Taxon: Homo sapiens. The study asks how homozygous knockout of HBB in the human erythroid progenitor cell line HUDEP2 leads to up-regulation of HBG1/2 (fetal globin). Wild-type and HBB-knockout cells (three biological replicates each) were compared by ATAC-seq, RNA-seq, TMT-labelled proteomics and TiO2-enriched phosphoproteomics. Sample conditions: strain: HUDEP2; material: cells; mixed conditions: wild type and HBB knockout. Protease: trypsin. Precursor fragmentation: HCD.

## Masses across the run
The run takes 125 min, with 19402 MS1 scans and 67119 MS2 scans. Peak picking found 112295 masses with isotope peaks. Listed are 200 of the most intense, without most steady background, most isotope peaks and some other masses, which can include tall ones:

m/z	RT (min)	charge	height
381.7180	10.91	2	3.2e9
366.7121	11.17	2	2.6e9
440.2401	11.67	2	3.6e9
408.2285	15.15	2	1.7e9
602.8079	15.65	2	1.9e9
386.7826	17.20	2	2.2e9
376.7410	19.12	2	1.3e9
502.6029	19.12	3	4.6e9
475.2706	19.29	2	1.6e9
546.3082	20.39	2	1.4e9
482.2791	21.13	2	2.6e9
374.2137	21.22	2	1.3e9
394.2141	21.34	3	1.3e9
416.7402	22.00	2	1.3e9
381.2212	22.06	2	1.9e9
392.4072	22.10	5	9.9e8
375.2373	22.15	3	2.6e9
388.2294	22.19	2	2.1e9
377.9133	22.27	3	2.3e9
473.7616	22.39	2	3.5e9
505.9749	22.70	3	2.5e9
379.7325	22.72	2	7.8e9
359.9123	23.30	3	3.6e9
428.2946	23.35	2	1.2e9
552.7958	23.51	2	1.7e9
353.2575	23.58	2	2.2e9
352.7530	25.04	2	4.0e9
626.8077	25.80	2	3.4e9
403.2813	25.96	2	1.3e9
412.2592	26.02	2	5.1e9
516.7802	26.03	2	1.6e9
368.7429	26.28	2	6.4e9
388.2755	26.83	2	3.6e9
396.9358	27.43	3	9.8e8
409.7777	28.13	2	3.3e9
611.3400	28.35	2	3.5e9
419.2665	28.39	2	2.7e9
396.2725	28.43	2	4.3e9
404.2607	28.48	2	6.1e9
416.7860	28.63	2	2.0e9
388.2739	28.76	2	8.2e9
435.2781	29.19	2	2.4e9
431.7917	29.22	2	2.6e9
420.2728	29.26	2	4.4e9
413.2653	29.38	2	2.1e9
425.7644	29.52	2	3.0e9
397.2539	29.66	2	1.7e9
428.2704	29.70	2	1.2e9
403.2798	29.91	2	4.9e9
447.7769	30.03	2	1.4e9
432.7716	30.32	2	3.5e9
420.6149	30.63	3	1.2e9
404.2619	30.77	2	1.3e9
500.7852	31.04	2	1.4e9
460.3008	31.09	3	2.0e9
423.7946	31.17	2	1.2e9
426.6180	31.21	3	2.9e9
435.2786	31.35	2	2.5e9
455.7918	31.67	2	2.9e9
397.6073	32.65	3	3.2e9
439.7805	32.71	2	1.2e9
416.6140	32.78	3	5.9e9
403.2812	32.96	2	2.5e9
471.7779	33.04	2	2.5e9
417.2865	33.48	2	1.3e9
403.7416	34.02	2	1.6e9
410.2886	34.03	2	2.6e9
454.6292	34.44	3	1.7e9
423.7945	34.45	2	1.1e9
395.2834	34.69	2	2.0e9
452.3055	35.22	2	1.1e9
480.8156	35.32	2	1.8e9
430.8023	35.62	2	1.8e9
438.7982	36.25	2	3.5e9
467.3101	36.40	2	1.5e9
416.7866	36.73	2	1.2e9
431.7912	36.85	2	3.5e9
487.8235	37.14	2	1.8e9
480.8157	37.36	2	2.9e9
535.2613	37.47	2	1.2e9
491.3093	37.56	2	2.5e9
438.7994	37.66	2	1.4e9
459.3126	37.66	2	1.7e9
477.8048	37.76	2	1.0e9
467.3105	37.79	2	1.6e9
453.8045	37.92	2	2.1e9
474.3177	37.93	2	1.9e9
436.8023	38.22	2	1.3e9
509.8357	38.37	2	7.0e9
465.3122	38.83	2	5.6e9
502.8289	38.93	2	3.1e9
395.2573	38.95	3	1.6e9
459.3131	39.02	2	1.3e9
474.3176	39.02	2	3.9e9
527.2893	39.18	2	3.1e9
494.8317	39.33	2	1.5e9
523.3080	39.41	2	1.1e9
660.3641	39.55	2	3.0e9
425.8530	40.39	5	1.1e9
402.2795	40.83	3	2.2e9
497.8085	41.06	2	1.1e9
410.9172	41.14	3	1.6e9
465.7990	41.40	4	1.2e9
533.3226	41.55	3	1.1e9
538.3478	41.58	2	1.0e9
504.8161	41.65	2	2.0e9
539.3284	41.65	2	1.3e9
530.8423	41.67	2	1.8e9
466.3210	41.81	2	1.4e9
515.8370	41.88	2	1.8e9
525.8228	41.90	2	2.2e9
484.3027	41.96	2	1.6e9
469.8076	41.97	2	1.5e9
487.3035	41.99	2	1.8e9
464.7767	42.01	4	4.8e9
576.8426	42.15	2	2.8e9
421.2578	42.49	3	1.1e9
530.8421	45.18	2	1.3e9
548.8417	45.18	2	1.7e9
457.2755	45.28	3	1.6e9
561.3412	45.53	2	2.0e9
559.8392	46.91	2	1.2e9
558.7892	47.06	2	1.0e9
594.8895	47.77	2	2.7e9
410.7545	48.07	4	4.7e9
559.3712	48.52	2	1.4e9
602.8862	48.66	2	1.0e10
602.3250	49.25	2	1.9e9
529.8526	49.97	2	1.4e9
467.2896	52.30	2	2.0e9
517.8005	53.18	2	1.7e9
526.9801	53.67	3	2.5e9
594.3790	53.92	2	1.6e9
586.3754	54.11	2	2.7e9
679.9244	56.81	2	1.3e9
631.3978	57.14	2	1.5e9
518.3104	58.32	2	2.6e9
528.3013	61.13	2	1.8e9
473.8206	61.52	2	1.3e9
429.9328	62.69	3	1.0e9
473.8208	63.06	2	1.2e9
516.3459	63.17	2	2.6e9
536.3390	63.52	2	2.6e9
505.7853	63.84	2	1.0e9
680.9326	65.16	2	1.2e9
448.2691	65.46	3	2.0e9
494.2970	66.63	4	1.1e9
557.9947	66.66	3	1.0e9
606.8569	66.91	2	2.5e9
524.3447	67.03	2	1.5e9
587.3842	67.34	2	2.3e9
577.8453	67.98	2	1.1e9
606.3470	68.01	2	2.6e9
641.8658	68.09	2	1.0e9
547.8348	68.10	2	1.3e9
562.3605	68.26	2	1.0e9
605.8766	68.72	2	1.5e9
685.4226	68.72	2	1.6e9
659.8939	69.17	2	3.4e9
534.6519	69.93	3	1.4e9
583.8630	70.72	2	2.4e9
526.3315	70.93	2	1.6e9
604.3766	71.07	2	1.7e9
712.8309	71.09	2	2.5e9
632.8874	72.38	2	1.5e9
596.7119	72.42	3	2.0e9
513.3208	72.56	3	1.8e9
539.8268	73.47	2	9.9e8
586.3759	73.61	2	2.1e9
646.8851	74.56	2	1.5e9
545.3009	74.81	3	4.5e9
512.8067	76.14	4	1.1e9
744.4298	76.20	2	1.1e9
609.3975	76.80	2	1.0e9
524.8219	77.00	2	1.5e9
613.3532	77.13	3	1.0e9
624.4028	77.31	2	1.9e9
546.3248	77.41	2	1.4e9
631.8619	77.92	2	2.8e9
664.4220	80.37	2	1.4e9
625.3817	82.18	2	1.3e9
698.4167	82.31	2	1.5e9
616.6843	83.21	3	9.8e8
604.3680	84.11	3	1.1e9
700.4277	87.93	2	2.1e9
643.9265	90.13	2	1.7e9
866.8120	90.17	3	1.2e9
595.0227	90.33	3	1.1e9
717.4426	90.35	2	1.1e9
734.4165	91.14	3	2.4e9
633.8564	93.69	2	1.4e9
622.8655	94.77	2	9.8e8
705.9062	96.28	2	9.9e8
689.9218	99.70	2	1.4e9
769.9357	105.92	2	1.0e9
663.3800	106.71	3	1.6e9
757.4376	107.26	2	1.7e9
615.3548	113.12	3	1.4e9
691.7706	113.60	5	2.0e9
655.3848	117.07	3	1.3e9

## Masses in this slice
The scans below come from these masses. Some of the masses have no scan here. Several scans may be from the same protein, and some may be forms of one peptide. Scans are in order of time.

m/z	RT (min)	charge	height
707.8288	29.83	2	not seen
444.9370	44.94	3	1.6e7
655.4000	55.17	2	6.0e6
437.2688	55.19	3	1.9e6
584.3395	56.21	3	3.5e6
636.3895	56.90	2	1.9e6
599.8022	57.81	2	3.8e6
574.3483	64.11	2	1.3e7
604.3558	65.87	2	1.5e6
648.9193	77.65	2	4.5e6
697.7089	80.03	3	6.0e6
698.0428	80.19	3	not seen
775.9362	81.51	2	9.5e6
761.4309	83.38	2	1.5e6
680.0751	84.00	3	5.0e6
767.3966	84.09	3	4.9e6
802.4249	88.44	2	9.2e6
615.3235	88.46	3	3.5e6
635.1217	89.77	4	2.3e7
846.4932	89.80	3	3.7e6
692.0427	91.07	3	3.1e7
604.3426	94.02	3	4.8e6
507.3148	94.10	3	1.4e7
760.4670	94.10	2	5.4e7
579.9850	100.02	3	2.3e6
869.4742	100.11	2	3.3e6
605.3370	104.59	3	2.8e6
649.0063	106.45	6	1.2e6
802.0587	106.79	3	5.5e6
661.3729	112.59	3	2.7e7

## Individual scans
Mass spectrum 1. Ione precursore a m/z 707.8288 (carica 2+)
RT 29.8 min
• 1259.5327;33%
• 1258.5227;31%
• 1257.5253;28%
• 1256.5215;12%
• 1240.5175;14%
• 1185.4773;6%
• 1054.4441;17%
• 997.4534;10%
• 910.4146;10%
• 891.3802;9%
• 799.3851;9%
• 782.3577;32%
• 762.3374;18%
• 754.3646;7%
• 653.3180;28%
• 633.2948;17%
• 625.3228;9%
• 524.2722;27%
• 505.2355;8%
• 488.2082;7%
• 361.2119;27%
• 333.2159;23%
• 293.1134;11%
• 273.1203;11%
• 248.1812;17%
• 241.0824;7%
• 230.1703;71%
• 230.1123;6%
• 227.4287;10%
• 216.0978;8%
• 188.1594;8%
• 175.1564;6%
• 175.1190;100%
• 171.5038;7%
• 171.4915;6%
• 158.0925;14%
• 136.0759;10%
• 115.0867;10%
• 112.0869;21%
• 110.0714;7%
Peak identities: 175.1190 y1, 505.2355 y4, 633.2948 y5, 762.3374 y6, 891.3802 y7, 1054.4441 y8, 361.2119 b1, 524.2722 b2, 653.3180 b3, 782.3577 b4, 910.4146 b5, 997.4534 b6, 158.0925 y1-NH3, 273.1203 y2-NH3, 488.2082 y4-NH3, 333.2159 a1, 625.3228 a3, 754.3646 a4, 216.0978 QS internal, 293.1134 YE internal, 112.0869 imm. R-NH3, 136.0759 imm. Y, 230.1703 tag ion
What it could be:
1. (+229.16)-MYEEQSQDR (confidence 99%)

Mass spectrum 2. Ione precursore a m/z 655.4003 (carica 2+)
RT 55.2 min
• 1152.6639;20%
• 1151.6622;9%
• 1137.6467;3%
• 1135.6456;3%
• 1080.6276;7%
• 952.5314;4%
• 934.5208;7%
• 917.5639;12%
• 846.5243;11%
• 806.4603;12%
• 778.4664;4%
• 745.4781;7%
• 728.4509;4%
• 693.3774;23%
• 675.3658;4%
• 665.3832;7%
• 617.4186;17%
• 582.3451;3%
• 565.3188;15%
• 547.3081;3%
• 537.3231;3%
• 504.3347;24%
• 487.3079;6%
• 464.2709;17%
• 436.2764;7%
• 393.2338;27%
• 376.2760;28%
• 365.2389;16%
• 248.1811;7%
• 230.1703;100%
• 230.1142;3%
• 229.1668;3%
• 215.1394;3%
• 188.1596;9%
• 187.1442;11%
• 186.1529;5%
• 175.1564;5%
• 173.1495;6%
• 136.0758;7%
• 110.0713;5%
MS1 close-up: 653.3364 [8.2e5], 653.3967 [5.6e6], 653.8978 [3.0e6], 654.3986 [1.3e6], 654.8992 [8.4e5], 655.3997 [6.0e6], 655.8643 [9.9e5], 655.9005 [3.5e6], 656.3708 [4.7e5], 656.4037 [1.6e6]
Peak identities: 376.2760 y1, 504.3347 y2, 617.4186 y3, 745.4781 y4, 846.5243 y5, 917.5639 y6, 393.2338 b1, 464.2709 b2, 565.3188 b3, 693.3774 b4, 806.4603 b5, 934.5208 b6, 487.3079 y2-NH3, 728.4509 y4-NH3, 547.3081 b3-H2O, 675.3658 b4-H2O, 365.2389 a1, 436.2764 a2, 537.3231 a3, 665.3832 a4, 778.4664 a5, 230.1142 TQ internal, 136.0758 imm. Y, 230.1703 tag ion
What it could be:
1. (+229.16)-YATQLQK(+229.16) (confidence 99%)

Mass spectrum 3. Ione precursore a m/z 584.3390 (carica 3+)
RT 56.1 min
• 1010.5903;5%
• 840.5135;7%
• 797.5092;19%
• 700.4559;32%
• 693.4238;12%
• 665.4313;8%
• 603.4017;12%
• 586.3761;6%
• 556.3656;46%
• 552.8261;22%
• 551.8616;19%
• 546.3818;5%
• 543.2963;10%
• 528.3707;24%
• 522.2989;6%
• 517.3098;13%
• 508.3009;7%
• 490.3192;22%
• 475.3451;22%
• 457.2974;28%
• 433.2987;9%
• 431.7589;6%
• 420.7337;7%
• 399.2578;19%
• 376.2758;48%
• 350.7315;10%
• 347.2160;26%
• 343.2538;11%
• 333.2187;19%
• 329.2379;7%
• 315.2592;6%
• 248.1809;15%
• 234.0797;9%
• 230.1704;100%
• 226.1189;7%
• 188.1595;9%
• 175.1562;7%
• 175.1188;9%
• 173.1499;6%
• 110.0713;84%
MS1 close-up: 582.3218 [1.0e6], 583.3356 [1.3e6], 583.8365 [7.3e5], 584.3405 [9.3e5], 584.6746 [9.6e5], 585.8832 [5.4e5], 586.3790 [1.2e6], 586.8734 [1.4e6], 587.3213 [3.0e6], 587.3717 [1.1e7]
Peak identities: 376.2758 y1, 475.3451 y2, 603.4017 y3, 700.4559 y4, 350.7315 y4++, 797.5092 y5, 399.2578 y5++, 343.2538 b1, 457.2974 b2, 556.3656 b3, 693.4238 b4, 347.2160 b4++, 420.7337 b5++, 586.3761 y3-NH3, 315.2592 a1, 528.3707 a3, 665.4313 a4, 226.1189 PQ internal, 110.0713 imm. H, 230.1704 tag ion
What it could be:
1. (+229.16)-LNVHM(+15.99)NPPQVK(+229.16) (confidence 99%)

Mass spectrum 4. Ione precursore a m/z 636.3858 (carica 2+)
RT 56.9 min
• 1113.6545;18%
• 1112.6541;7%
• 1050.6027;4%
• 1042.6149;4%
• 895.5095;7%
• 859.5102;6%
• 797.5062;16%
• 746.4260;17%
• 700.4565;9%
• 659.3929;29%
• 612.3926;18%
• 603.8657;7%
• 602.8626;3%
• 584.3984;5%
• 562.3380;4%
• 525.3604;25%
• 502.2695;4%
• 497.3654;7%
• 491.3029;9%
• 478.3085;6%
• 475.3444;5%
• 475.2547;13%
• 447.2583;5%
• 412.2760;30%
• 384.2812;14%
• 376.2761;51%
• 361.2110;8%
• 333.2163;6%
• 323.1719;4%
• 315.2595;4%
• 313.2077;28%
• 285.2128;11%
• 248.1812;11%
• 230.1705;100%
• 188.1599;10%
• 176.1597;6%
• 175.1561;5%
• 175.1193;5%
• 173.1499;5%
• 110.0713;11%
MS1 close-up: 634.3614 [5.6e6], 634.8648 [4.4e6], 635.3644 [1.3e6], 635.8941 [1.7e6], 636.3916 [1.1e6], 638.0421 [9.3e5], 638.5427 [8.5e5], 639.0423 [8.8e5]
Relative to scan 3, this peptide measures about 479.24 Da lighter. The peaks in common include scan 3's y1, y2, y4 and y5.
Peak identities: 376.2761 y1, 475.3444 y2, 700.4565 y4, 797.5062 y5, 361.2110 b1, 475.2547 b2, 333.2163 a1, 447.2583 a2, 323.1719 PPQ internal, 230.1705 tag ion
What it could be:
1. (+229.16)-MNPPQVK(+229.16) (confidence 90%)

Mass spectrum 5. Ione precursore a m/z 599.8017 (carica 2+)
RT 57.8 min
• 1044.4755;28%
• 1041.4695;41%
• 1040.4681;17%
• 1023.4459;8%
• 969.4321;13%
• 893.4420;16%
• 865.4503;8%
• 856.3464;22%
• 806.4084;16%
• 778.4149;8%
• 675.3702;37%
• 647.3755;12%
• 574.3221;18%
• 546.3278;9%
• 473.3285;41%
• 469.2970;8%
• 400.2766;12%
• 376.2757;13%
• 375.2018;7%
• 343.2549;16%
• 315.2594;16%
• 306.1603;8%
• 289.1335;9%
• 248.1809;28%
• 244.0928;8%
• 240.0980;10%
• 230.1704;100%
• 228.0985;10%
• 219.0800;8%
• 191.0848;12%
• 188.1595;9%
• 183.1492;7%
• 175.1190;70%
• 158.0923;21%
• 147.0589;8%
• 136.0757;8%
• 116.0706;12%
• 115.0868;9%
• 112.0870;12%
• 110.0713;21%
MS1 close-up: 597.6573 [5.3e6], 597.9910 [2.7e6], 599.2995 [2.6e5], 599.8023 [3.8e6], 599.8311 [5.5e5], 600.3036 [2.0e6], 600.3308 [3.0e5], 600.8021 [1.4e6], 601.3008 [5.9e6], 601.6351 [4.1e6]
Peak identities: 175.1190 y1, 306.1603 y2, 856.3464 y7, 343.2549 b1, 400.2766 b2, 574.3221 b3, 675.3702 b4, 806.4084 b5, 893.4420 b6, 158.0923 y1-NH3, 289.1335 y2-NH3, 315.2594 a1, 546.3278 a3, 647.3755 a4, 778.4149 a5, 865.4503 a6, 112.0870 imm. R-NH3, 230.1704 tag ion
What it could be:
1. [+229.1629]-LGC[+71.0371]TMSMR (confidence 90%)

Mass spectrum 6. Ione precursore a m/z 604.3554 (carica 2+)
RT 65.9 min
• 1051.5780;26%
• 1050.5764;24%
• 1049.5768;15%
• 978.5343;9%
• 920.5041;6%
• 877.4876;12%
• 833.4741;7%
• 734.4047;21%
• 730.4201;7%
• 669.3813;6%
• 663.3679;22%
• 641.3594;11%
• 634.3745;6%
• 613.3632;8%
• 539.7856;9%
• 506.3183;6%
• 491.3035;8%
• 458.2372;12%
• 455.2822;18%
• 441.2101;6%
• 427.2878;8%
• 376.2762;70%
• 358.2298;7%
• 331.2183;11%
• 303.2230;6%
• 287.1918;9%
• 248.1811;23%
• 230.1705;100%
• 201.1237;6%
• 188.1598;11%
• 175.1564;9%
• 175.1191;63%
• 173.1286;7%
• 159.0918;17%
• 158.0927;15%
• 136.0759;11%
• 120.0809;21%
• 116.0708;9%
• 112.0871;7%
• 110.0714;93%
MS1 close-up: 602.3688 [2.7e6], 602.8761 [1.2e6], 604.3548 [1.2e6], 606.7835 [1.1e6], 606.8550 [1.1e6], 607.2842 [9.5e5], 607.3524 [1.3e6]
Peak identities: 175.1191 y1, 730.4201 y7, 877.4876 y8, 331.2183 b1, 663.3679 b4, 734.4047 b5, 833.4741 b6, 920.5041 b7, 158.0927 y1-NH3, 303.2230 a1, 112.0871 imm. R-NH3, 120.0809 imm. F, 230.1705 tag ion
What it could be:
1. (+229.16)-TFGQAVSLR (confidence 99%)

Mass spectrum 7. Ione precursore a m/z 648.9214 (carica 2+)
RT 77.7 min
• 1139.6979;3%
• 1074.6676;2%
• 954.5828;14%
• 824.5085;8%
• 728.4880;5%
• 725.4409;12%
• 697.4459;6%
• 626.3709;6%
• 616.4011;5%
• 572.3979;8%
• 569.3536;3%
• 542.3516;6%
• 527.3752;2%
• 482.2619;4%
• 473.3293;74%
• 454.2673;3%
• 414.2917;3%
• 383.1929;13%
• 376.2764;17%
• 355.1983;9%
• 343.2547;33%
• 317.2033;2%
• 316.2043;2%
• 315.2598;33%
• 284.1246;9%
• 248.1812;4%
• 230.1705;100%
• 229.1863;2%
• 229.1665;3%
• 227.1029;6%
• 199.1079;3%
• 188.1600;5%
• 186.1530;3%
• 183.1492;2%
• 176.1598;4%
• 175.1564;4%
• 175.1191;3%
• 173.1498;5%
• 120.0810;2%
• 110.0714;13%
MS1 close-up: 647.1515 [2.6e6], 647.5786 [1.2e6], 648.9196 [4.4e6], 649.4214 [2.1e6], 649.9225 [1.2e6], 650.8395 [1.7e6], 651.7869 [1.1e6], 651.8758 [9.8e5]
Peak identities: 376.2764 y1, 473.3293 y2, 572.3979 y3, 728.4880 y5, 954.5828 y7, 343.2547 b1, 569.3536 b3, 626.3709 b4, 725.4409 b5, 824.5085 b6, 315.2598 a1, 697.4459 a5, 199.1079 PE-CO internal, 227.1029 PE internal, 284.1246 PEG internal, 383.1929 PEGV internal, 482.2619 PEGVV internal, 230.1705 tag ion
What it could be:
1. (+229.16)-LPEGVVPK(+229.16) (confidence 99%)

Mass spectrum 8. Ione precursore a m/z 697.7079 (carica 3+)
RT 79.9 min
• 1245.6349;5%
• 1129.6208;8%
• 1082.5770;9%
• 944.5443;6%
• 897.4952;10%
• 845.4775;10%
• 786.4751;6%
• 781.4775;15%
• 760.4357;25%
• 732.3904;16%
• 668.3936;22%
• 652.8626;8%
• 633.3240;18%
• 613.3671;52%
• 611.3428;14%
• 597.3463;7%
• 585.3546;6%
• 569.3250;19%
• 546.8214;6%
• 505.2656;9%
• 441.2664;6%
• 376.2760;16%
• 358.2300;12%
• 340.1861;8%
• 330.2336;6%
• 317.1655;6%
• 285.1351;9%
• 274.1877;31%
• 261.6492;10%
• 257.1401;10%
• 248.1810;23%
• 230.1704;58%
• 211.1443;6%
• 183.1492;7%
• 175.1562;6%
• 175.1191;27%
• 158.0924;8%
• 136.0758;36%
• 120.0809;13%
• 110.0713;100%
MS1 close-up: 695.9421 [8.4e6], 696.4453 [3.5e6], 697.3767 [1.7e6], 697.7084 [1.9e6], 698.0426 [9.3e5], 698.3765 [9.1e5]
Peak identities: 175.1191 y1, 274.1877 y2, 613.3671 y5, 760.4357 y6, 897.4952 y7, 1082.5770 y9, 1245.6349 y10, 358.2300 b1, 505.2656 b2, 633.3240 b3, 732.3904 b4, 845.4775 b5, 158.0924 y1-NH3, 441.2664 b2-CH4SO, 569.3250 b3-CH4SO, 668.3936 b4-CH4SO, 781.4775 b5-CH4SO, 944.5443 b6-CH4SO, 1129.6208 b8-CH4SO, 330.2336 a1, 183.1492 PI-CO internal, 211.1443 PI internal, 257.1401 HF-CO internal, 285.1351 HF internal, 340.1861 PIE internal, 110.0713 imm. H, 120.0809 imm. F, 136.0758 imm. Y, 230.1704 tag ion
What it could be:
1. (+229.16)-QM(+15.99)QVLYGQHFPIEVR with an M+1 precursor (confidence 99%)

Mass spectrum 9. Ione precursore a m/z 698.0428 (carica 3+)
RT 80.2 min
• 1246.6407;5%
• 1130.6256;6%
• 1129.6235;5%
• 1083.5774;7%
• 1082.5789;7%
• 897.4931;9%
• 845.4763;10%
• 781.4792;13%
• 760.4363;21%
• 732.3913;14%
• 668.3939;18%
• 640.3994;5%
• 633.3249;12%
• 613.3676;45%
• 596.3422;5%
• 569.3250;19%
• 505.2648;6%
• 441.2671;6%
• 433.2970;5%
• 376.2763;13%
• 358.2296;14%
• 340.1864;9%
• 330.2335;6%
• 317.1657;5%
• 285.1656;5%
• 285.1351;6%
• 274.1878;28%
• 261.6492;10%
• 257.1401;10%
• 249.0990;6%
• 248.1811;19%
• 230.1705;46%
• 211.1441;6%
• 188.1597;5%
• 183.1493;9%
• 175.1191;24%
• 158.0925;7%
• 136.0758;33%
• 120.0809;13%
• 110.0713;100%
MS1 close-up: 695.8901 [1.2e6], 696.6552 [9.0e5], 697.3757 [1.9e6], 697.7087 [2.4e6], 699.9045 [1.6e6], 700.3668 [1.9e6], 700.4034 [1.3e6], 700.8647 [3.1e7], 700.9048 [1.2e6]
Peak identities: 175.1191 y1, 274.1878 y2, 613.3676 y5, 760.4363 y6, 897.4931 y7, 1082.5789 y9, 358.2296 b1, 505.2648 b2, 633.3249 b3, 732.3913 b4, 845.4763 b5, 158.0925 y1-NH3, 596.3422 y5-NH3, 441.2671 b2-CH4SO, 569.3250 b3-CH4SO, 668.3939 b4-CH4SO, 781.4792 b5-CH4SO, 1129.6235 b8-CH4SO, 330.2335 a1, 183.1493 PI-CO internal, 211.1441 PI internal, 257.1401 HF-CO internal, 285.1351 HF internal, 340.1864 PIE internal, 110.0713 imm. H, 120.0809 imm. F, 136.0758 imm. Y, 230.1705 tag ion, 1083.5774 y9 13C, 1130.6256 b8-CH4SO 13C
What it could be:
1. (+229.16)-QM(+15.99)QVLYGQHFPIEVR with an M+2 precursor (confidence 99%)

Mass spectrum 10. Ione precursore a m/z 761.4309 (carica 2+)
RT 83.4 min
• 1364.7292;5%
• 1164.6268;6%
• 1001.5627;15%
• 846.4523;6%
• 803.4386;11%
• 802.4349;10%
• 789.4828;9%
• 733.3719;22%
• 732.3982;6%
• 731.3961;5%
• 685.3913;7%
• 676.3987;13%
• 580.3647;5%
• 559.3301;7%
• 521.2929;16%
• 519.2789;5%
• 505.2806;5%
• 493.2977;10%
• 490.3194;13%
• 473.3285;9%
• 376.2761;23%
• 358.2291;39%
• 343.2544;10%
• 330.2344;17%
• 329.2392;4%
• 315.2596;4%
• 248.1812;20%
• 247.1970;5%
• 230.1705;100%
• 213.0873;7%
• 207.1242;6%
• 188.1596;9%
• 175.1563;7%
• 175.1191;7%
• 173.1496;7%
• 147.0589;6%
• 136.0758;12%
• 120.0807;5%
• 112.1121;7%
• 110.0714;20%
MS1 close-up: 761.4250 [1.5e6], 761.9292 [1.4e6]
Peak identities: 376.2761 y1, 490.3194 y2, 676.3987 y3, 789.4828 y4, 1001.5627 y6, 1164.6268 y7, 358.2291 b1, 521.2929 b2, 733.3719 b4, 846.4523 b5, 330.2344 a1, 493.2977 a2, 213.0873 PD internal, 136.0758 imm. Y, 230.1705 tag ion
What it could be:
1. (+229.16)-QYPDIWNK(+229.16) (confidence 99%)

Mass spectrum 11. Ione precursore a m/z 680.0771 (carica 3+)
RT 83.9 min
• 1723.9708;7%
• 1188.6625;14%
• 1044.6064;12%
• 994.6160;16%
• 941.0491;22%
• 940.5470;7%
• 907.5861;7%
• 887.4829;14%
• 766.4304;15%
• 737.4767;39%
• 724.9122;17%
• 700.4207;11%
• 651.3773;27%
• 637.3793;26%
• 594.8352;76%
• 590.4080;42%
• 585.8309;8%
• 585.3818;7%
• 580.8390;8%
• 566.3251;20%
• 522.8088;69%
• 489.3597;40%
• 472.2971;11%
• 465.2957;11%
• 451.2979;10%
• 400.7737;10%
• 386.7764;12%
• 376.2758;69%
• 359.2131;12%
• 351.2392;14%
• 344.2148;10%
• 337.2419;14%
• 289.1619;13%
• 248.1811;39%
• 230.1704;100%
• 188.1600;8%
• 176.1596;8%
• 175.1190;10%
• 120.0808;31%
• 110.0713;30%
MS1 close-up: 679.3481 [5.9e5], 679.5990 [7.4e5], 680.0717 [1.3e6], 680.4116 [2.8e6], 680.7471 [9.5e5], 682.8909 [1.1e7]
Peak identities: 376.2758 y1, 489.3597 y2, 590.4080 y3, 737.4767 y4, 907.5861 y6, 994.6160 y7, 344.2148 b1, 351.2392 b2++, 400.7737 b3++, 465.2957 b4++, 1044.6064 b5, 522.8088 b5++, 566.3251 b6++, 1188.6625 b7, 594.8352 b7++, 651.3773 b8++, 724.9122 b9++, 585.8309 b7-H2O++, 766.4304 b10-H2O++, 120.0808 imm. F, 230.1704 tag ion
What it could be:
1. (+229.16)-NK(+229.16)VEDSGIFTIK(+229.16) (confidence 99%)

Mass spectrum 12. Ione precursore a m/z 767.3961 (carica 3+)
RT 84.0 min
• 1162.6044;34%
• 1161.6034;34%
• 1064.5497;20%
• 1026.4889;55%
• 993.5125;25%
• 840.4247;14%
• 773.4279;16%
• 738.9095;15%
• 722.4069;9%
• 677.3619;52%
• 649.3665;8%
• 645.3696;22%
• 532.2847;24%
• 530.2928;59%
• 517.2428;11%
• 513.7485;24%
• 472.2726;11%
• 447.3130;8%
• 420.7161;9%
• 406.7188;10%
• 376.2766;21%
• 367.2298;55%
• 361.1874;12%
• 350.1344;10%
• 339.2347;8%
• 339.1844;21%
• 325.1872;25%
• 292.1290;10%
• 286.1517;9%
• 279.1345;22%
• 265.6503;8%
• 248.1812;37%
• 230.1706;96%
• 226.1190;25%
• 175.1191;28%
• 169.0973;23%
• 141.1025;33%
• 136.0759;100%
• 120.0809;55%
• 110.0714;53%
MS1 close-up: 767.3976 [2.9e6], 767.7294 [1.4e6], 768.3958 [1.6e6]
Peak identities: 175.1191 y1, 532.2847 y4, 645.3696 y5, 773.4279 y6, 993.5125 y8, 1064.5497 y9, 1161.6034 y10, 367.2298 b1, 530.2928 b2, 265.6503 b2++, 677.3619 b3, 339.1844 b3++, 840.4247 b4, 420.7161 b4++, 1026.4889 b6, 513.7485 b6++, 286.1517 y2-NH3, 339.2347 a1, 649.3665 a3, 141.1025 PA-CO internal, 169.0973 PA internal, 226.1190 PAG internal, 292.1290 YQ internal, 350.1344 YAD internal, 517.2428 PAGYQ internal, 110.0714 imm. H, 120.0809 imm. F, 136.0759 imm. Y, 230.1706 tag ion, 1162.6044 y10 13C
What it could be:
1. (+229.16)-HYFYADLPAGYQITQQR (confidence 99%)

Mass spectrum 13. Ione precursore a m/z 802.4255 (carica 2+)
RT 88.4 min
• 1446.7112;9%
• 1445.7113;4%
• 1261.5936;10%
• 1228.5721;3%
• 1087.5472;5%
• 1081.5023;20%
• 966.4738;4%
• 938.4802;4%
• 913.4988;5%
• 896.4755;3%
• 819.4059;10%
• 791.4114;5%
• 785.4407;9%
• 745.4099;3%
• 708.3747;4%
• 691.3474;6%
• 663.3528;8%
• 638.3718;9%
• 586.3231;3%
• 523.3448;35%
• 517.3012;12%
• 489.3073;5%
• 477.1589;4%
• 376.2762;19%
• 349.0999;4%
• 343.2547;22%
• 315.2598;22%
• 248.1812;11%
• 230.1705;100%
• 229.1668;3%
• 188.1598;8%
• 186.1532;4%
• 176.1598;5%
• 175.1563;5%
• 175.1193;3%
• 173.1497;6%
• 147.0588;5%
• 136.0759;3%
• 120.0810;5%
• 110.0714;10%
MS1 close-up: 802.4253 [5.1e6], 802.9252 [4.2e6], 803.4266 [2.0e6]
Peak identities: 376.2762 y1, 523.3448 y2, 638.3718 y3, 785.4407 y4, 913.4988 y5, 1087.5472 y6, 1261.5936 y7, 343.2547 b1, 517.3012 b2, 691.3474 b3, 819.4059 b4, 966.4738 b5, 1081.5023 b6, 1228.5721 b7, 896.4755 y5-NH3, 315.2598 a1, 489.3073 a2, 663.3528 a3, 791.4114 a4, 938.4802 a5, 349.0999 C[+71.0371]C[+71.0371] internal, 477.1589 C[+71.0371]C[+71.0371]Q internal, 120.0810 imm. F, 230.1705 tag ion
What it could be:
1. [+229.1629]-IC[+71.0371]C[+71.0371]QFDFK[+229.1629] (confidence 90%)

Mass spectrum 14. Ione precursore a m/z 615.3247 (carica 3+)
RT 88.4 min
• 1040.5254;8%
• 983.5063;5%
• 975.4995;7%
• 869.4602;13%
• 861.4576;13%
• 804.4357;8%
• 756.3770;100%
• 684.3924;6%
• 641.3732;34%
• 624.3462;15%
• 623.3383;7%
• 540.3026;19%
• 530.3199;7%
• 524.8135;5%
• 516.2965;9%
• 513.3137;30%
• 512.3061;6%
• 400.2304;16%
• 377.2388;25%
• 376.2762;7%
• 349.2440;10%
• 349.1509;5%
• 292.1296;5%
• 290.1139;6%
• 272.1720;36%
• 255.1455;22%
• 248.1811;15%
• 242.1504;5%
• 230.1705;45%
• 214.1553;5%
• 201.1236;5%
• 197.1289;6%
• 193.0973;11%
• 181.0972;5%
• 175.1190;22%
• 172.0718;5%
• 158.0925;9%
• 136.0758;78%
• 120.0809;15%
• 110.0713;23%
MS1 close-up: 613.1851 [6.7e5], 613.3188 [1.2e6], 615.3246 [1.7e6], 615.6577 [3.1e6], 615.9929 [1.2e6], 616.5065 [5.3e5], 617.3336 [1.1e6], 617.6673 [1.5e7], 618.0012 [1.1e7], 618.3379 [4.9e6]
Peak identities: 175.1190 y1, 272.1720 y2, 400.2304 y3, 513.3137 y4, 641.3732 y5, 804.4357 y6, 861.4576 y7, 975.4995 y8, 377.2388 b1, 540.3026 b2, 756.3770 b4, 869.4602 b5, 983.5063 b6, 1040.5254 b7, 158.0925 y1-NH3, 255.1455 y2-NH3, 624.3462 y5-NH3, 623.3383 b3-H2O, 349.2440 a1, 512.3061 a2, 172.0718 NG internal, 214.1553 QI-CO internal, 242.1504 QI internal, 292.1296 YQ internal, 349.1509 GYQ internal, 120.0809 imm. F, 136.0758 imm. Y, 230.1705 tag ion
What it could be:
1. (+229.16)-FYTDLNGYQIQPR (confidence 99%)

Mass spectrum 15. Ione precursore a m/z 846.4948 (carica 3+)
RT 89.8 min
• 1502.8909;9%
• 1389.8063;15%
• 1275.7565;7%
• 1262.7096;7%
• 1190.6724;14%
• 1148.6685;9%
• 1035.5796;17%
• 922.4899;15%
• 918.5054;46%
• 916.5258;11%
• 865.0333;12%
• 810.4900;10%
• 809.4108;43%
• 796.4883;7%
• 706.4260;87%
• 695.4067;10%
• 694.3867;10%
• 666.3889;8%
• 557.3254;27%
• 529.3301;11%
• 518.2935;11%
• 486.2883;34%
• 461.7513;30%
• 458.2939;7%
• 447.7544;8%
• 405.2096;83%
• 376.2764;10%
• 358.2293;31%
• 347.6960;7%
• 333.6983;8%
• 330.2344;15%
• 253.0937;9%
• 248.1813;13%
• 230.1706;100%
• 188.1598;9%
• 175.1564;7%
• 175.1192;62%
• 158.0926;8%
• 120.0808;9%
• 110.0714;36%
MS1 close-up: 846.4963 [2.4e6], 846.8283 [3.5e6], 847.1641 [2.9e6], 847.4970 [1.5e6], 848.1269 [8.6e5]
Peak identities: 175.1192 y1, 706.4260 y6, 918.5054 y8, 1275.7565 y9, 1389.8063 y10, 695.4067 y10++, 1502.8909 y11, 865.0333 y13++, 358.2293 b1, 486.2883 b2, 557.3254 b3, 694.3867 b4, 347.6960 b4++, 809.4108 b5, 405.2096 b5++, 922.4899 b6, 461.7513 b6++, 1035.5796 b7, 518.2935 b7++, 1148.6685 b8, 1262.7096 b9, 810.4900 b10++, 916.5258 b12++, 158.0926 y1-NH3, 330.2344 a1, 458.2939 a2, 529.3301 a3, 666.3889 a4, 253.0937 HD internal, 110.0714 imm. H, 120.0808 imm. F, 230.1706 tag ion
What it could be:
1. (+229.16)-QQAHDLLINK(+229.16)PDGTFLLR (confidence 99%)

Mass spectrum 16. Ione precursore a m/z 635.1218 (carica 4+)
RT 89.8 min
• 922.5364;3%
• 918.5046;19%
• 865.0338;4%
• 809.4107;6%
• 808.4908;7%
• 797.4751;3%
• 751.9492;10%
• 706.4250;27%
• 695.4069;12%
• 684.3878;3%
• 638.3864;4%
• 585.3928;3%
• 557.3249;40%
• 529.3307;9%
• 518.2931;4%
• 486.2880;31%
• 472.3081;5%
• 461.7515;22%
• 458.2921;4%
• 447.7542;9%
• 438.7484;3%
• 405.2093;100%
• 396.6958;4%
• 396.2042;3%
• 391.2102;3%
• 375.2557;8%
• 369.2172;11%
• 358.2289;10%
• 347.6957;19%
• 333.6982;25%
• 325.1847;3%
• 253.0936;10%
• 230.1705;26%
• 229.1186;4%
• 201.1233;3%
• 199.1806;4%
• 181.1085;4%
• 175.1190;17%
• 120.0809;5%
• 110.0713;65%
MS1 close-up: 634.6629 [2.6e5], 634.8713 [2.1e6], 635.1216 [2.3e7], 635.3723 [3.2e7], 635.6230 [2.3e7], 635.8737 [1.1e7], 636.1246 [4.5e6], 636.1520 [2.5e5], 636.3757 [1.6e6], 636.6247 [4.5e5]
The same neutral mass as scan 15, at another charge and at about the same time. Recurring here: scan 15's b5++, b6++, b7++, y1, y6, y8, y10++ and y13++.
Peak identities: 175.1190 y1, 706.4250 y6, 918.5046 y8, 638.3864 y9++, 695.4069 y10++, 751.9492 y11++, 808.4908 y12++, 865.0338 y13++, 358.2289 b1, 486.2880 b2, 557.3249 b3, 347.6957 b4++, 809.4107 b5, 405.2093 b5++, 461.7515 b6++, 518.2931 b7++, 396.2042 b5-H2O++, 396.6958 b5-NH3++, 458.2921 a2, 529.3307 a3, 201.1233 DL-CO internal, 229.1186 DL internal, 253.0936 HD internal, 472.3081 NK(+229.16) internal, 585.3928 INK(+229.16) internal, 684.3878 NK(+229.16)PD internal, 110.0713 imm. H, 120.0809 imm. F, 230.1705 tag ion
What it could be:
1. (+229.16)-QQAHDLLINK(+229.16)PDGTFLLR (confidence 99%)

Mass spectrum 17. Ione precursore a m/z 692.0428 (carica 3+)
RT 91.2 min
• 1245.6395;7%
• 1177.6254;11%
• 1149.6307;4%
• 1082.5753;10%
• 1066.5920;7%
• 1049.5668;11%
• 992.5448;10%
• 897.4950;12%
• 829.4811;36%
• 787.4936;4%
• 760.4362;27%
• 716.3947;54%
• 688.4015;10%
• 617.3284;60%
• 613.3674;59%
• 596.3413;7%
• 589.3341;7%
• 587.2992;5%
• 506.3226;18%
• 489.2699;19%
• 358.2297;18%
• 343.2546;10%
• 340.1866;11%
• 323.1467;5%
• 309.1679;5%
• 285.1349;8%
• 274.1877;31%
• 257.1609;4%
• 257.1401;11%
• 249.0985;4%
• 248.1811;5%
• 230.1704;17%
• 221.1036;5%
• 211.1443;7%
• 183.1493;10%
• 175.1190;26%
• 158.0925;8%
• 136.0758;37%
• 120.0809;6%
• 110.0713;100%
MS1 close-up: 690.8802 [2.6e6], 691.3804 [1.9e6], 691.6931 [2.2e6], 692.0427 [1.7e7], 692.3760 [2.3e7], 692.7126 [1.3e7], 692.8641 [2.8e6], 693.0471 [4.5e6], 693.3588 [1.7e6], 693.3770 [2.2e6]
Peak identities: 175.1190 y1, 274.1877 y2, 613.3674 y5, 760.4362 y6, 897.4950 y7, 1082.5753 y9, 1245.6395 y10, 358.2297 b1, 489.2699 b2, 617.3284 b3, 716.3947 b4, 829.4811 b5, 992.5448 b6, 1049.5668 b7, 1177.6254 b8, 158.0925 y1-NH3, 257.1609 y2-NH3, 596.3413 y5-NH3, 589.3341 a3, 688.4015 a4, 1149.6307 a8, 183.1493 PI-CO internal, 211.1443 PI internal, 257.1401 HF-CO internal, 285.1349 HF internal, 323.1467 GQH internal, 340.1866 PIE internal, 110.0713 imm. H, 120.0809 imm. F, 136.0758 imm. Y, 230.1704 tag ion
What it could be:
1. (+229.16)-QMQVLYGQHFPIEVR (confidence 99%)

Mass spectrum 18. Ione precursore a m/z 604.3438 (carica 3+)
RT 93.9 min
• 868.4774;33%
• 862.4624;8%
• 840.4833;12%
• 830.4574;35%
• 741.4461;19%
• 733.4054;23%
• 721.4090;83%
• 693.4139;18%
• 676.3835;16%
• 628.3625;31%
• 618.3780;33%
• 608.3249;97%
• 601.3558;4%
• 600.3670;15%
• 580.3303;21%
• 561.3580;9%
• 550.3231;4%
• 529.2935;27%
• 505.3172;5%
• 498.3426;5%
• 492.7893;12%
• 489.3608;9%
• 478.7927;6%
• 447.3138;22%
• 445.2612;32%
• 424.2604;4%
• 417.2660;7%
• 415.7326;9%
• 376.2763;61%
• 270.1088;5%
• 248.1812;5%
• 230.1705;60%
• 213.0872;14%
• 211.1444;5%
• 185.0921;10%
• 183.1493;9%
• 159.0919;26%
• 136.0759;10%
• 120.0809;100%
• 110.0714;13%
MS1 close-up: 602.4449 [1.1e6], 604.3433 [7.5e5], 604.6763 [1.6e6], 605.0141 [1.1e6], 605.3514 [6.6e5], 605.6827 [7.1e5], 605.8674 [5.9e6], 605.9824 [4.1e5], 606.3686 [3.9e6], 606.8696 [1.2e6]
Peak identities: 376.2763 y1, 447.3138 y2, 561.3580 y3, 618.3780 y4, 733.4054 y5, 830.4574 y6, 415.7326 y6++, 445.2612 b3, 608.3249 b4, 721.4090 b5, 868.4774 b6, 600.3670 y4-H2O, 601.3558 y4-NH3, 417.2660 a3, 580.3303 a4, 693.4139 a5, 840.4833 a6, 183.1493 LP-CO internal, 185.0921 PD-CO internal, 211.1444 LP internal, 213.0872 PD internal, 270.1088 PDG internal, 120.0809 imm. F, 136.0759 imm. Y, 230.1705 tag ion
What it could be:
1. (+229.16)-SGAYLFLPDGNAK(+229.16) (confidence 99%)

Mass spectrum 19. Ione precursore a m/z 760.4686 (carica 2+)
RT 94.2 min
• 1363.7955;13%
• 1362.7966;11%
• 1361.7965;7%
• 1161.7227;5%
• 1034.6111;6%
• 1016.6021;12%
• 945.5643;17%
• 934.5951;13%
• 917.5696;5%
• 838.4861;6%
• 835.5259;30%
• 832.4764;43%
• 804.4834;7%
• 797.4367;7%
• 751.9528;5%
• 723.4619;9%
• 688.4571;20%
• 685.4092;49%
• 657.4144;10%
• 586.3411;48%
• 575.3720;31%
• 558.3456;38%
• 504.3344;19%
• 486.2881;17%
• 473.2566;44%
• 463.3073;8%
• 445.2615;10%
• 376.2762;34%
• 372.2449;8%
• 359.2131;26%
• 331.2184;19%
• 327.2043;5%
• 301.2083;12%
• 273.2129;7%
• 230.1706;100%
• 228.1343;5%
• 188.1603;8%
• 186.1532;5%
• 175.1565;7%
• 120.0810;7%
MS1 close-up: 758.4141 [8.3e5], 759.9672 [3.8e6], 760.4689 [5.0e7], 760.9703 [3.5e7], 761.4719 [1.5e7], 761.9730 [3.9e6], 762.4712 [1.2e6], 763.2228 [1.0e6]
Peak identities: 376.2762 y1, 504.3344 y2, 575.3720 y3, 688.4571 y4, 835.5259 y5, 934.5951 y6, 1161.7227 y8, 359.2131 b1, 473.2566 b2, 586.3411 b3, 685.4092 b4, 832.4764 b5, 945.5643 b6, 1016.6021 b7, 917.5696 y6-NH3, 331.2184 a1, 445.2615 a2, 558.3456 a3, 657.4144 a4, 804.4834 a5, 751.9528 precursor-NH3++, 228.1343 NL internal, 327.2043 NLV internal, 120.0810 imm. F, 230.1706 tag ion
What it could be:
1. (+229.16)-ENLVFLAQK(+229.16) (confidence 99%)
Probably mixed in: (+229.16)-AANPVDFLSK(+229.16), charge 2, m/z 760.45; its peaks: 372.2449 b2, 463.3073 y2, 486.2881 b3, 723.4619 y4, 797.4367 b6, 838.4861 y5, 1034.6111 y7

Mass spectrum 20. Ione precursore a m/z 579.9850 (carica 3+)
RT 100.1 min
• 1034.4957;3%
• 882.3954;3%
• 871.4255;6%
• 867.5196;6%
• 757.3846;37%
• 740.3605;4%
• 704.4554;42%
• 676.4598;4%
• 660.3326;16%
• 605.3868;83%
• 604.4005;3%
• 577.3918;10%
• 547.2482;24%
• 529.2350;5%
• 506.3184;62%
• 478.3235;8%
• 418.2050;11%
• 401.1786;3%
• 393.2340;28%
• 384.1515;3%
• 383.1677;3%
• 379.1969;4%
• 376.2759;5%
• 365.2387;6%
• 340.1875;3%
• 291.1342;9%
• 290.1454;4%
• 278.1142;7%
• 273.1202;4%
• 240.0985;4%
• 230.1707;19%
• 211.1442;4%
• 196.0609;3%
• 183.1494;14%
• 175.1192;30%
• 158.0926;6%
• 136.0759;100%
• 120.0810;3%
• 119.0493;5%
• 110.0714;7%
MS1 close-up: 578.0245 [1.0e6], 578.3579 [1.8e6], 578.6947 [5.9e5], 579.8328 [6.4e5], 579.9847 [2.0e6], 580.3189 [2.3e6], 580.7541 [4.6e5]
Peak identities: 175.1192 y1, 290.1454 y2, 418.2050 y3, 547.2482 y4, 660.3326 y5, 757.3846 y6, 379.1969 y6++, 871.4255 y7, 1034.4957 y8, 393.2340 b1, 506.3184 b2, 605.3868 b3, 704.4554 b4, 867.5196 b5, 158.0926 y1-NH3, 273.1202 y2-NH3, 401.1786 y3-NH3, 529.2350 y4-H2O, 740.3605 y6-NH3, 365.2387 a1, 478.3235 a2, 577.3918 a3, 676.4598 a4, 183.1494 PL-CO internal, 211.1442 PL internal, 278.1142 YN internal, 340.1875 PLE internal, 136.0759 imm. Y, 230.1707 tag ion
What it could be:
1. (+229.16)-YLVVYNPLEQDR (confidence 99%)

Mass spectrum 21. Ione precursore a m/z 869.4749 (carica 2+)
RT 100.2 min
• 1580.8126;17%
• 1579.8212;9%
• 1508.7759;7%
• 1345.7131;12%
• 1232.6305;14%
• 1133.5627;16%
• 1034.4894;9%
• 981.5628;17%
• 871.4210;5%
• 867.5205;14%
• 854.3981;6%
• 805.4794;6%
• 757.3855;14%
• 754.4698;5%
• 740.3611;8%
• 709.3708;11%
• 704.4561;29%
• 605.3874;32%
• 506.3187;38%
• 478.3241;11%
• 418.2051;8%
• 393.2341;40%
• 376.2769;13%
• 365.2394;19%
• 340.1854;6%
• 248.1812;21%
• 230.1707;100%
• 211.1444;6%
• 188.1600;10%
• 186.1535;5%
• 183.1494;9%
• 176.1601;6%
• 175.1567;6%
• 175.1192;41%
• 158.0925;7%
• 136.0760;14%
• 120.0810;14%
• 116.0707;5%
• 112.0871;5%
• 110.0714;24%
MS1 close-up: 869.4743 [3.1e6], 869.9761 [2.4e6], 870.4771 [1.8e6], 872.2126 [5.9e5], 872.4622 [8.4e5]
The same neutral mass as scan 20, at another charge and at about the same time. The peaks in common include scan 20's b3, b4, b5, y1, y3, y6, y7 and y8.
Peak identities: 175.1192 y1, 418.2051 y3, 757.3855 y6, 871.4210 y7, 1034.4894 y8, 1133.5627 y9, 1232.6305 y10, 1345.7131 y11, 393.2341 b1, 506.3187 b2, 605.3874 b3, 704.4561 b4, 867.5205 b5, 981.5628 b6, 158.0925 y1-NH3, 740.3611 y6-NH3, 854.3981 y7-NH3, 365.2394 a1, 478.3241 a2, 183.1494 PL-CO internal, 211.1444 PL internal, 340.1854 PLE internal, 112.0871 imm. R-NH3, 136.0760 imm. Y, 230.1707 tag ion
What it could be:
1. (+229.16)-YLVVYNPLEQDR (confidence 99%)

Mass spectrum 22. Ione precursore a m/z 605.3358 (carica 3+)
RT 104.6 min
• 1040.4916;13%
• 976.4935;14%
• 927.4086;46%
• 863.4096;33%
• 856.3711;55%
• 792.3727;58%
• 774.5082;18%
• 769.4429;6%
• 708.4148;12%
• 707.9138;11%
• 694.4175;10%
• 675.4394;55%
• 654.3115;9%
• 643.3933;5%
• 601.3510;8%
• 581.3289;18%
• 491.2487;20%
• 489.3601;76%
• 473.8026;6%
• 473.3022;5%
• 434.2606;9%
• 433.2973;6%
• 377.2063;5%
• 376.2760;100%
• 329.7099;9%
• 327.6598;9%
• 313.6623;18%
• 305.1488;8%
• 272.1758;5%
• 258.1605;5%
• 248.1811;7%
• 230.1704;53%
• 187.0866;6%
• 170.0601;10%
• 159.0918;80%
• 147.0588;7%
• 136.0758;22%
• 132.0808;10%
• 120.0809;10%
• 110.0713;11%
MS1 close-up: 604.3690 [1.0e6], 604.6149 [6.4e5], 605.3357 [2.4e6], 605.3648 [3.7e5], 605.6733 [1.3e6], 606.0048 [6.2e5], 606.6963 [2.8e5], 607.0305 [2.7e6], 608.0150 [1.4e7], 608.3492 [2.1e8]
Peak identities: 376.2760 y1, 489.3601 y2, 675.4394 y3, 774.5082 y4, 377.2063 b1, 491.2487 b2, 654.3115 b3, 856.3711 b5, 927.4086 b6, 1040.4916 b7, 329.7099 y3-NH3++, 792.3727 b5-CH4SO, 863.4096 b6-CH4SO, 976.4935 b7-CH4SO, 136.0758 imm. Y, 159.0918 imm. W, 230.1704 tag ion
What it could be:
1. (+229.16)-M(+15.99)NYSDAIVWLK(+229.16) (confidence 99%)

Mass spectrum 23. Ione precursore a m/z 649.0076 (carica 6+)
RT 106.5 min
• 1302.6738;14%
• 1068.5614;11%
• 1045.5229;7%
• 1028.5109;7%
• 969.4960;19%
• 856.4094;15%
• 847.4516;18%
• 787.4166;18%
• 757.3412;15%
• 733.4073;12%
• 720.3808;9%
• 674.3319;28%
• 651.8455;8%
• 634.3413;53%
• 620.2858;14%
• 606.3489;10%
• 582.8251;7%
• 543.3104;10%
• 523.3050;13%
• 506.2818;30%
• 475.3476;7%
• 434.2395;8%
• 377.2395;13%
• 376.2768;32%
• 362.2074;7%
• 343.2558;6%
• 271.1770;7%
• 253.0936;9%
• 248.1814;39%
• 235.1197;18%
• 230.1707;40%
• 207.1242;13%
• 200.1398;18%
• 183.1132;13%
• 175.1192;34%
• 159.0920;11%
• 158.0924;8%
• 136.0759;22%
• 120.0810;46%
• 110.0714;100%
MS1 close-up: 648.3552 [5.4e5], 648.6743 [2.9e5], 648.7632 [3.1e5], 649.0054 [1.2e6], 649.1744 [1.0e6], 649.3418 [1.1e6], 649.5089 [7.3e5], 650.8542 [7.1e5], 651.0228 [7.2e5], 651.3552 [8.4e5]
Peak identities: 175.1192 y1, 620.2858 y5, 757.3412 y6, 856.4094 y7, 969.4960 y8, 1068.5614 y9, 1302.6738 y11, 651.8455 y11++, 377.2395 b1, 506.2818 b2, 634.3413 b3, 733.4073 b4, 847.4516 b5, 158.0924 y1-NH3, 606.3489 a3, 207.1242 PH-CO internal, 235.1197 PH internal, 253.0936 HD internal, 110.0714 imm. H, 120.0810 imm. F, 230.1707 tag ion
What it could be:
1. [+229.1629]-FEQVNLLDSNAVHHIIHDFQPHVIVHC[+71.0371]AAER (confidence 90%)

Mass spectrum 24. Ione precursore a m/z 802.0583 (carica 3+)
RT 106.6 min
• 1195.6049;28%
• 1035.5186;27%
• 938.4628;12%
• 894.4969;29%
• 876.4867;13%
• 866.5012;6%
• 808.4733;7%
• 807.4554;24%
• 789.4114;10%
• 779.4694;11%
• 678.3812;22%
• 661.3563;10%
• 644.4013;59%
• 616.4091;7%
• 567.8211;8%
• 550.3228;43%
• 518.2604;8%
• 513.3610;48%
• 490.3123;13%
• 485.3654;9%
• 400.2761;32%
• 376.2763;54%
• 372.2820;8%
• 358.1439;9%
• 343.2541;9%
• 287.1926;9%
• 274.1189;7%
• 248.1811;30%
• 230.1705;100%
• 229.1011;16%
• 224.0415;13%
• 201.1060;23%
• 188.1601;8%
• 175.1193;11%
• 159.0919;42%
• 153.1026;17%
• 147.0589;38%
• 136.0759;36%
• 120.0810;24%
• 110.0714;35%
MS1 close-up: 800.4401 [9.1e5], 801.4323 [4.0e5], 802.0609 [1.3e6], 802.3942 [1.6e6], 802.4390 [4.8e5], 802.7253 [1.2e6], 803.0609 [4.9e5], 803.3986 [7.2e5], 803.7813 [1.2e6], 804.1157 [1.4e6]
Peak identities: 376.2763 y1, 550.3228 y2, 678.3812 y3, 938.4628 y5, 1035.5186 y6, 518.2604 y6++, 287.1926 b1, 400.2761 b2, 513.3610 b3, 644.4013 b4, 894.4969 b6, 1195.6049 b8, 661.3563 y3-NH3, 789.4114 y4-H2O, 876.4867 b6-H2O, 372.2820 a2, 485.3654 a3, 616.4091 a4, 866.5012 a6, 201.1060 PM-CO internal, 229.1011 PM internal, 274.1189 SW internal, 358.1439 PME internal, 136.0759 imm. Y, 159.0919 imm. W, 230.1705 tag ion
What it could be:
1. [+229.1629]-GLIMYSWDC[+71.0371]PMEQC[+71.0371]K[+229.1629] (confidence 90%)

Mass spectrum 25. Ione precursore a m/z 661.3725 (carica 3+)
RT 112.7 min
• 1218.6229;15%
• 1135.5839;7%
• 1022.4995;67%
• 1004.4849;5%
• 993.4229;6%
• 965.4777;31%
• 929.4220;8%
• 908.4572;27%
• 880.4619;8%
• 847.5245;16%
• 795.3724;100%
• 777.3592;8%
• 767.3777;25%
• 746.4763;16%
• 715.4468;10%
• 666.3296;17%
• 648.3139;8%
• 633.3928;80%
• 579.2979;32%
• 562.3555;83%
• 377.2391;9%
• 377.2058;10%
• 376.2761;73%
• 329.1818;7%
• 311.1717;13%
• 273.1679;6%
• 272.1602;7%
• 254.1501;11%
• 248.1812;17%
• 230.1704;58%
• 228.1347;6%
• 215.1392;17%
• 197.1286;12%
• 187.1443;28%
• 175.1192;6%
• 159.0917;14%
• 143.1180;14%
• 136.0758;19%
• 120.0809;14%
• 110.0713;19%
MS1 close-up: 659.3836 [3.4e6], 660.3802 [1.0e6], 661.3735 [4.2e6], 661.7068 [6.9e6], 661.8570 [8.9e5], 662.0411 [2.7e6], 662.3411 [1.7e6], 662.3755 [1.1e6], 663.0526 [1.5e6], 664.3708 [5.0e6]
Peak identities: 376.2761 y1, 562.3555 y2, 633.3928 y3, 746.4763 y4, 847.5245 y5, 377.2391 b1, 579.2979 b3, 666.3296 b4, 795.3724 b5, 908.4572 b6, 965.4777 b7, 1022.4995 b8, 1135.5839 b9, 273.1679 y2-NH3++, 648.3139 b4-H2O, 777.3592 b5-H2O, 1004.4849 b8-H2O, 1218.6229 b10-H2O, 767.3777 a5, 880.4619 a6, 187.1443 IT-CO internal, 197.1286 IT-H2O internal, 215.1392 IT internal, 228.1347 IGG internal, 254.1501 GIT-H2O internal, 272.1602 GIT internal, 329.1818 GGIT internal, 120.0809 imm. F, 159.0917 imm. W, 230.1704 tag ion
What it could be:
1. (+229.16)-FSDSEIGGITIAWK(+229.16) (confidence 99%)

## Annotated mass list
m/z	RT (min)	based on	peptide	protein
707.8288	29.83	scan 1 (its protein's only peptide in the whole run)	(+229.16)-MYEEQSQDR	CBLB (rests on one peptide)
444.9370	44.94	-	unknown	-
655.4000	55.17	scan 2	(+229.16)-YATQLQK(+229.16)	STAT5A
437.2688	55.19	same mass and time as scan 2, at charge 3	(+229.16)-YATQLQK(+229.16)	STAT5A
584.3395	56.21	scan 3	(+229.16)-LNVHM(+15.99)NPPQVK(+229.16)	STAT5A (or a close relative)
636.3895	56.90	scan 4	(+229.16)-MNPPQVK(+229.16)	STAT5A (or a close relative)
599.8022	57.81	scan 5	[+229.1629]-LGC[+71.0371]TMSMR	GATB
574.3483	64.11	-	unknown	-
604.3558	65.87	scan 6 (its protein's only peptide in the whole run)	(+229.16)-TFGQAVSLR	ZNF576 (rests on one peptide)
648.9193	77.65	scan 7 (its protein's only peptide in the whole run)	(+229.16)-LPEGVVPK(+229.16)	MRPS18A (rests on one peptide)
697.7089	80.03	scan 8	(+229.16)-QM(+15.99)QVLYGQHFPIEVR with an M+1 precursor	STAT5A
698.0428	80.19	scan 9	(+229.16)-QM(+15.99)QVLYGQHFPIEVR with an M+2 precursor	STAT5A
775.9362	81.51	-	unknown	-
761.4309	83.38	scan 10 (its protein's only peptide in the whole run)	(+229.16)-QYPDIWNK(+229.16)	RIC1 (rests on one peptide)
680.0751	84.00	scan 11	(+229.16)-NK(+229.16)VEDSGIFTIK(+229.16)	MAN2A1
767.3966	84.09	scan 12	(+229.16)-HYFYADLPAGYQITQQR	GATB
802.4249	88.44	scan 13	[+229.1629]-IC[+71.0371]C[+71.0371]QFDFK[+229.1629]	MAN2A1 (or a close relative)
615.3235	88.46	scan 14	(+229.16)-FYTDLNGYQIQPR	MAN2A1
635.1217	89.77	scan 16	(+229.16)-QQAHDLLINK(+229.16)PDGTFLLR	STAT5A (or a close relative)
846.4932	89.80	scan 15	(+229.16)-QQAHDLLINK(+229.16)PDGTFLLR	STAT5A (or a close relative)
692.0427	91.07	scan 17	(+229.16)-QMQVLYGQHFPIEVR	STAT5A
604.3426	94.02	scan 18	(+229.16)-SGAYLFLPDGNAK(+229.16)	MAN2A1
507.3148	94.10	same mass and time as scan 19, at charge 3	(+229.16)-ENLVFLAQK(+229.16)	STAT5A (or a close relative)
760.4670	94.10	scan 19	(+229.16)-ENLVFLAQK(+229.16)	STAT5A (or a close relative)
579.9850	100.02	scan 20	(+229.16)-YLVVYNPLEQDR	MAN2A1
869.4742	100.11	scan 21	(+229.16)-YLVVYNPLEQDR	MAN2A1
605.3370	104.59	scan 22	(+229.16)-M(+15.99)NYSDAIVWLK(+229.16)	NARS1
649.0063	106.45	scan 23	[+229.1629]-FEQVNLLDSNAVHHIIHDFQPHVIVHC[+71.0371]AAER	MAT2B
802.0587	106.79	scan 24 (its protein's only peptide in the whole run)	[+229.1629]-GLIMYSWDC[+71.0371]PMEQC[+71.0371]K[+229.1629]	CD58 (rests on one peptide)
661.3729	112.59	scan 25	(+229.16)-FSDSEIGGITIAWK(+229.16)	STAT5A (or a close relative)

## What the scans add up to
- Scans 2, 3, 4, 8, 9, 15, 16, 17, 19 and 25: 7 peptides of Signal transducer and activator of transcription 5A (STAT5A, P42229). These scans cover residues 17-31, 90-96, 360-370, 528-536 and 601-632 of its 794 residues. 5 of the peptides could also come from a close relative.
- Scans 5 and 12: 2 peptides of Glutamyl-tRNA(Gln) amidotransferase subunit B, mitochondrial (GATB, O75879). These scans cover residues 140-156 and 320-327 of its 557 residues.
- Scans 11, 13, 14, 18, 20 and 21: 5 peptides of Alpha-mannosidase 2 (MAN2A1, Q16706). These scans cover residues 366-373, 649-660, 738-749, 805-817 and 892-904 of its 1144 residues. 1 of the peptides could also come from a close relative.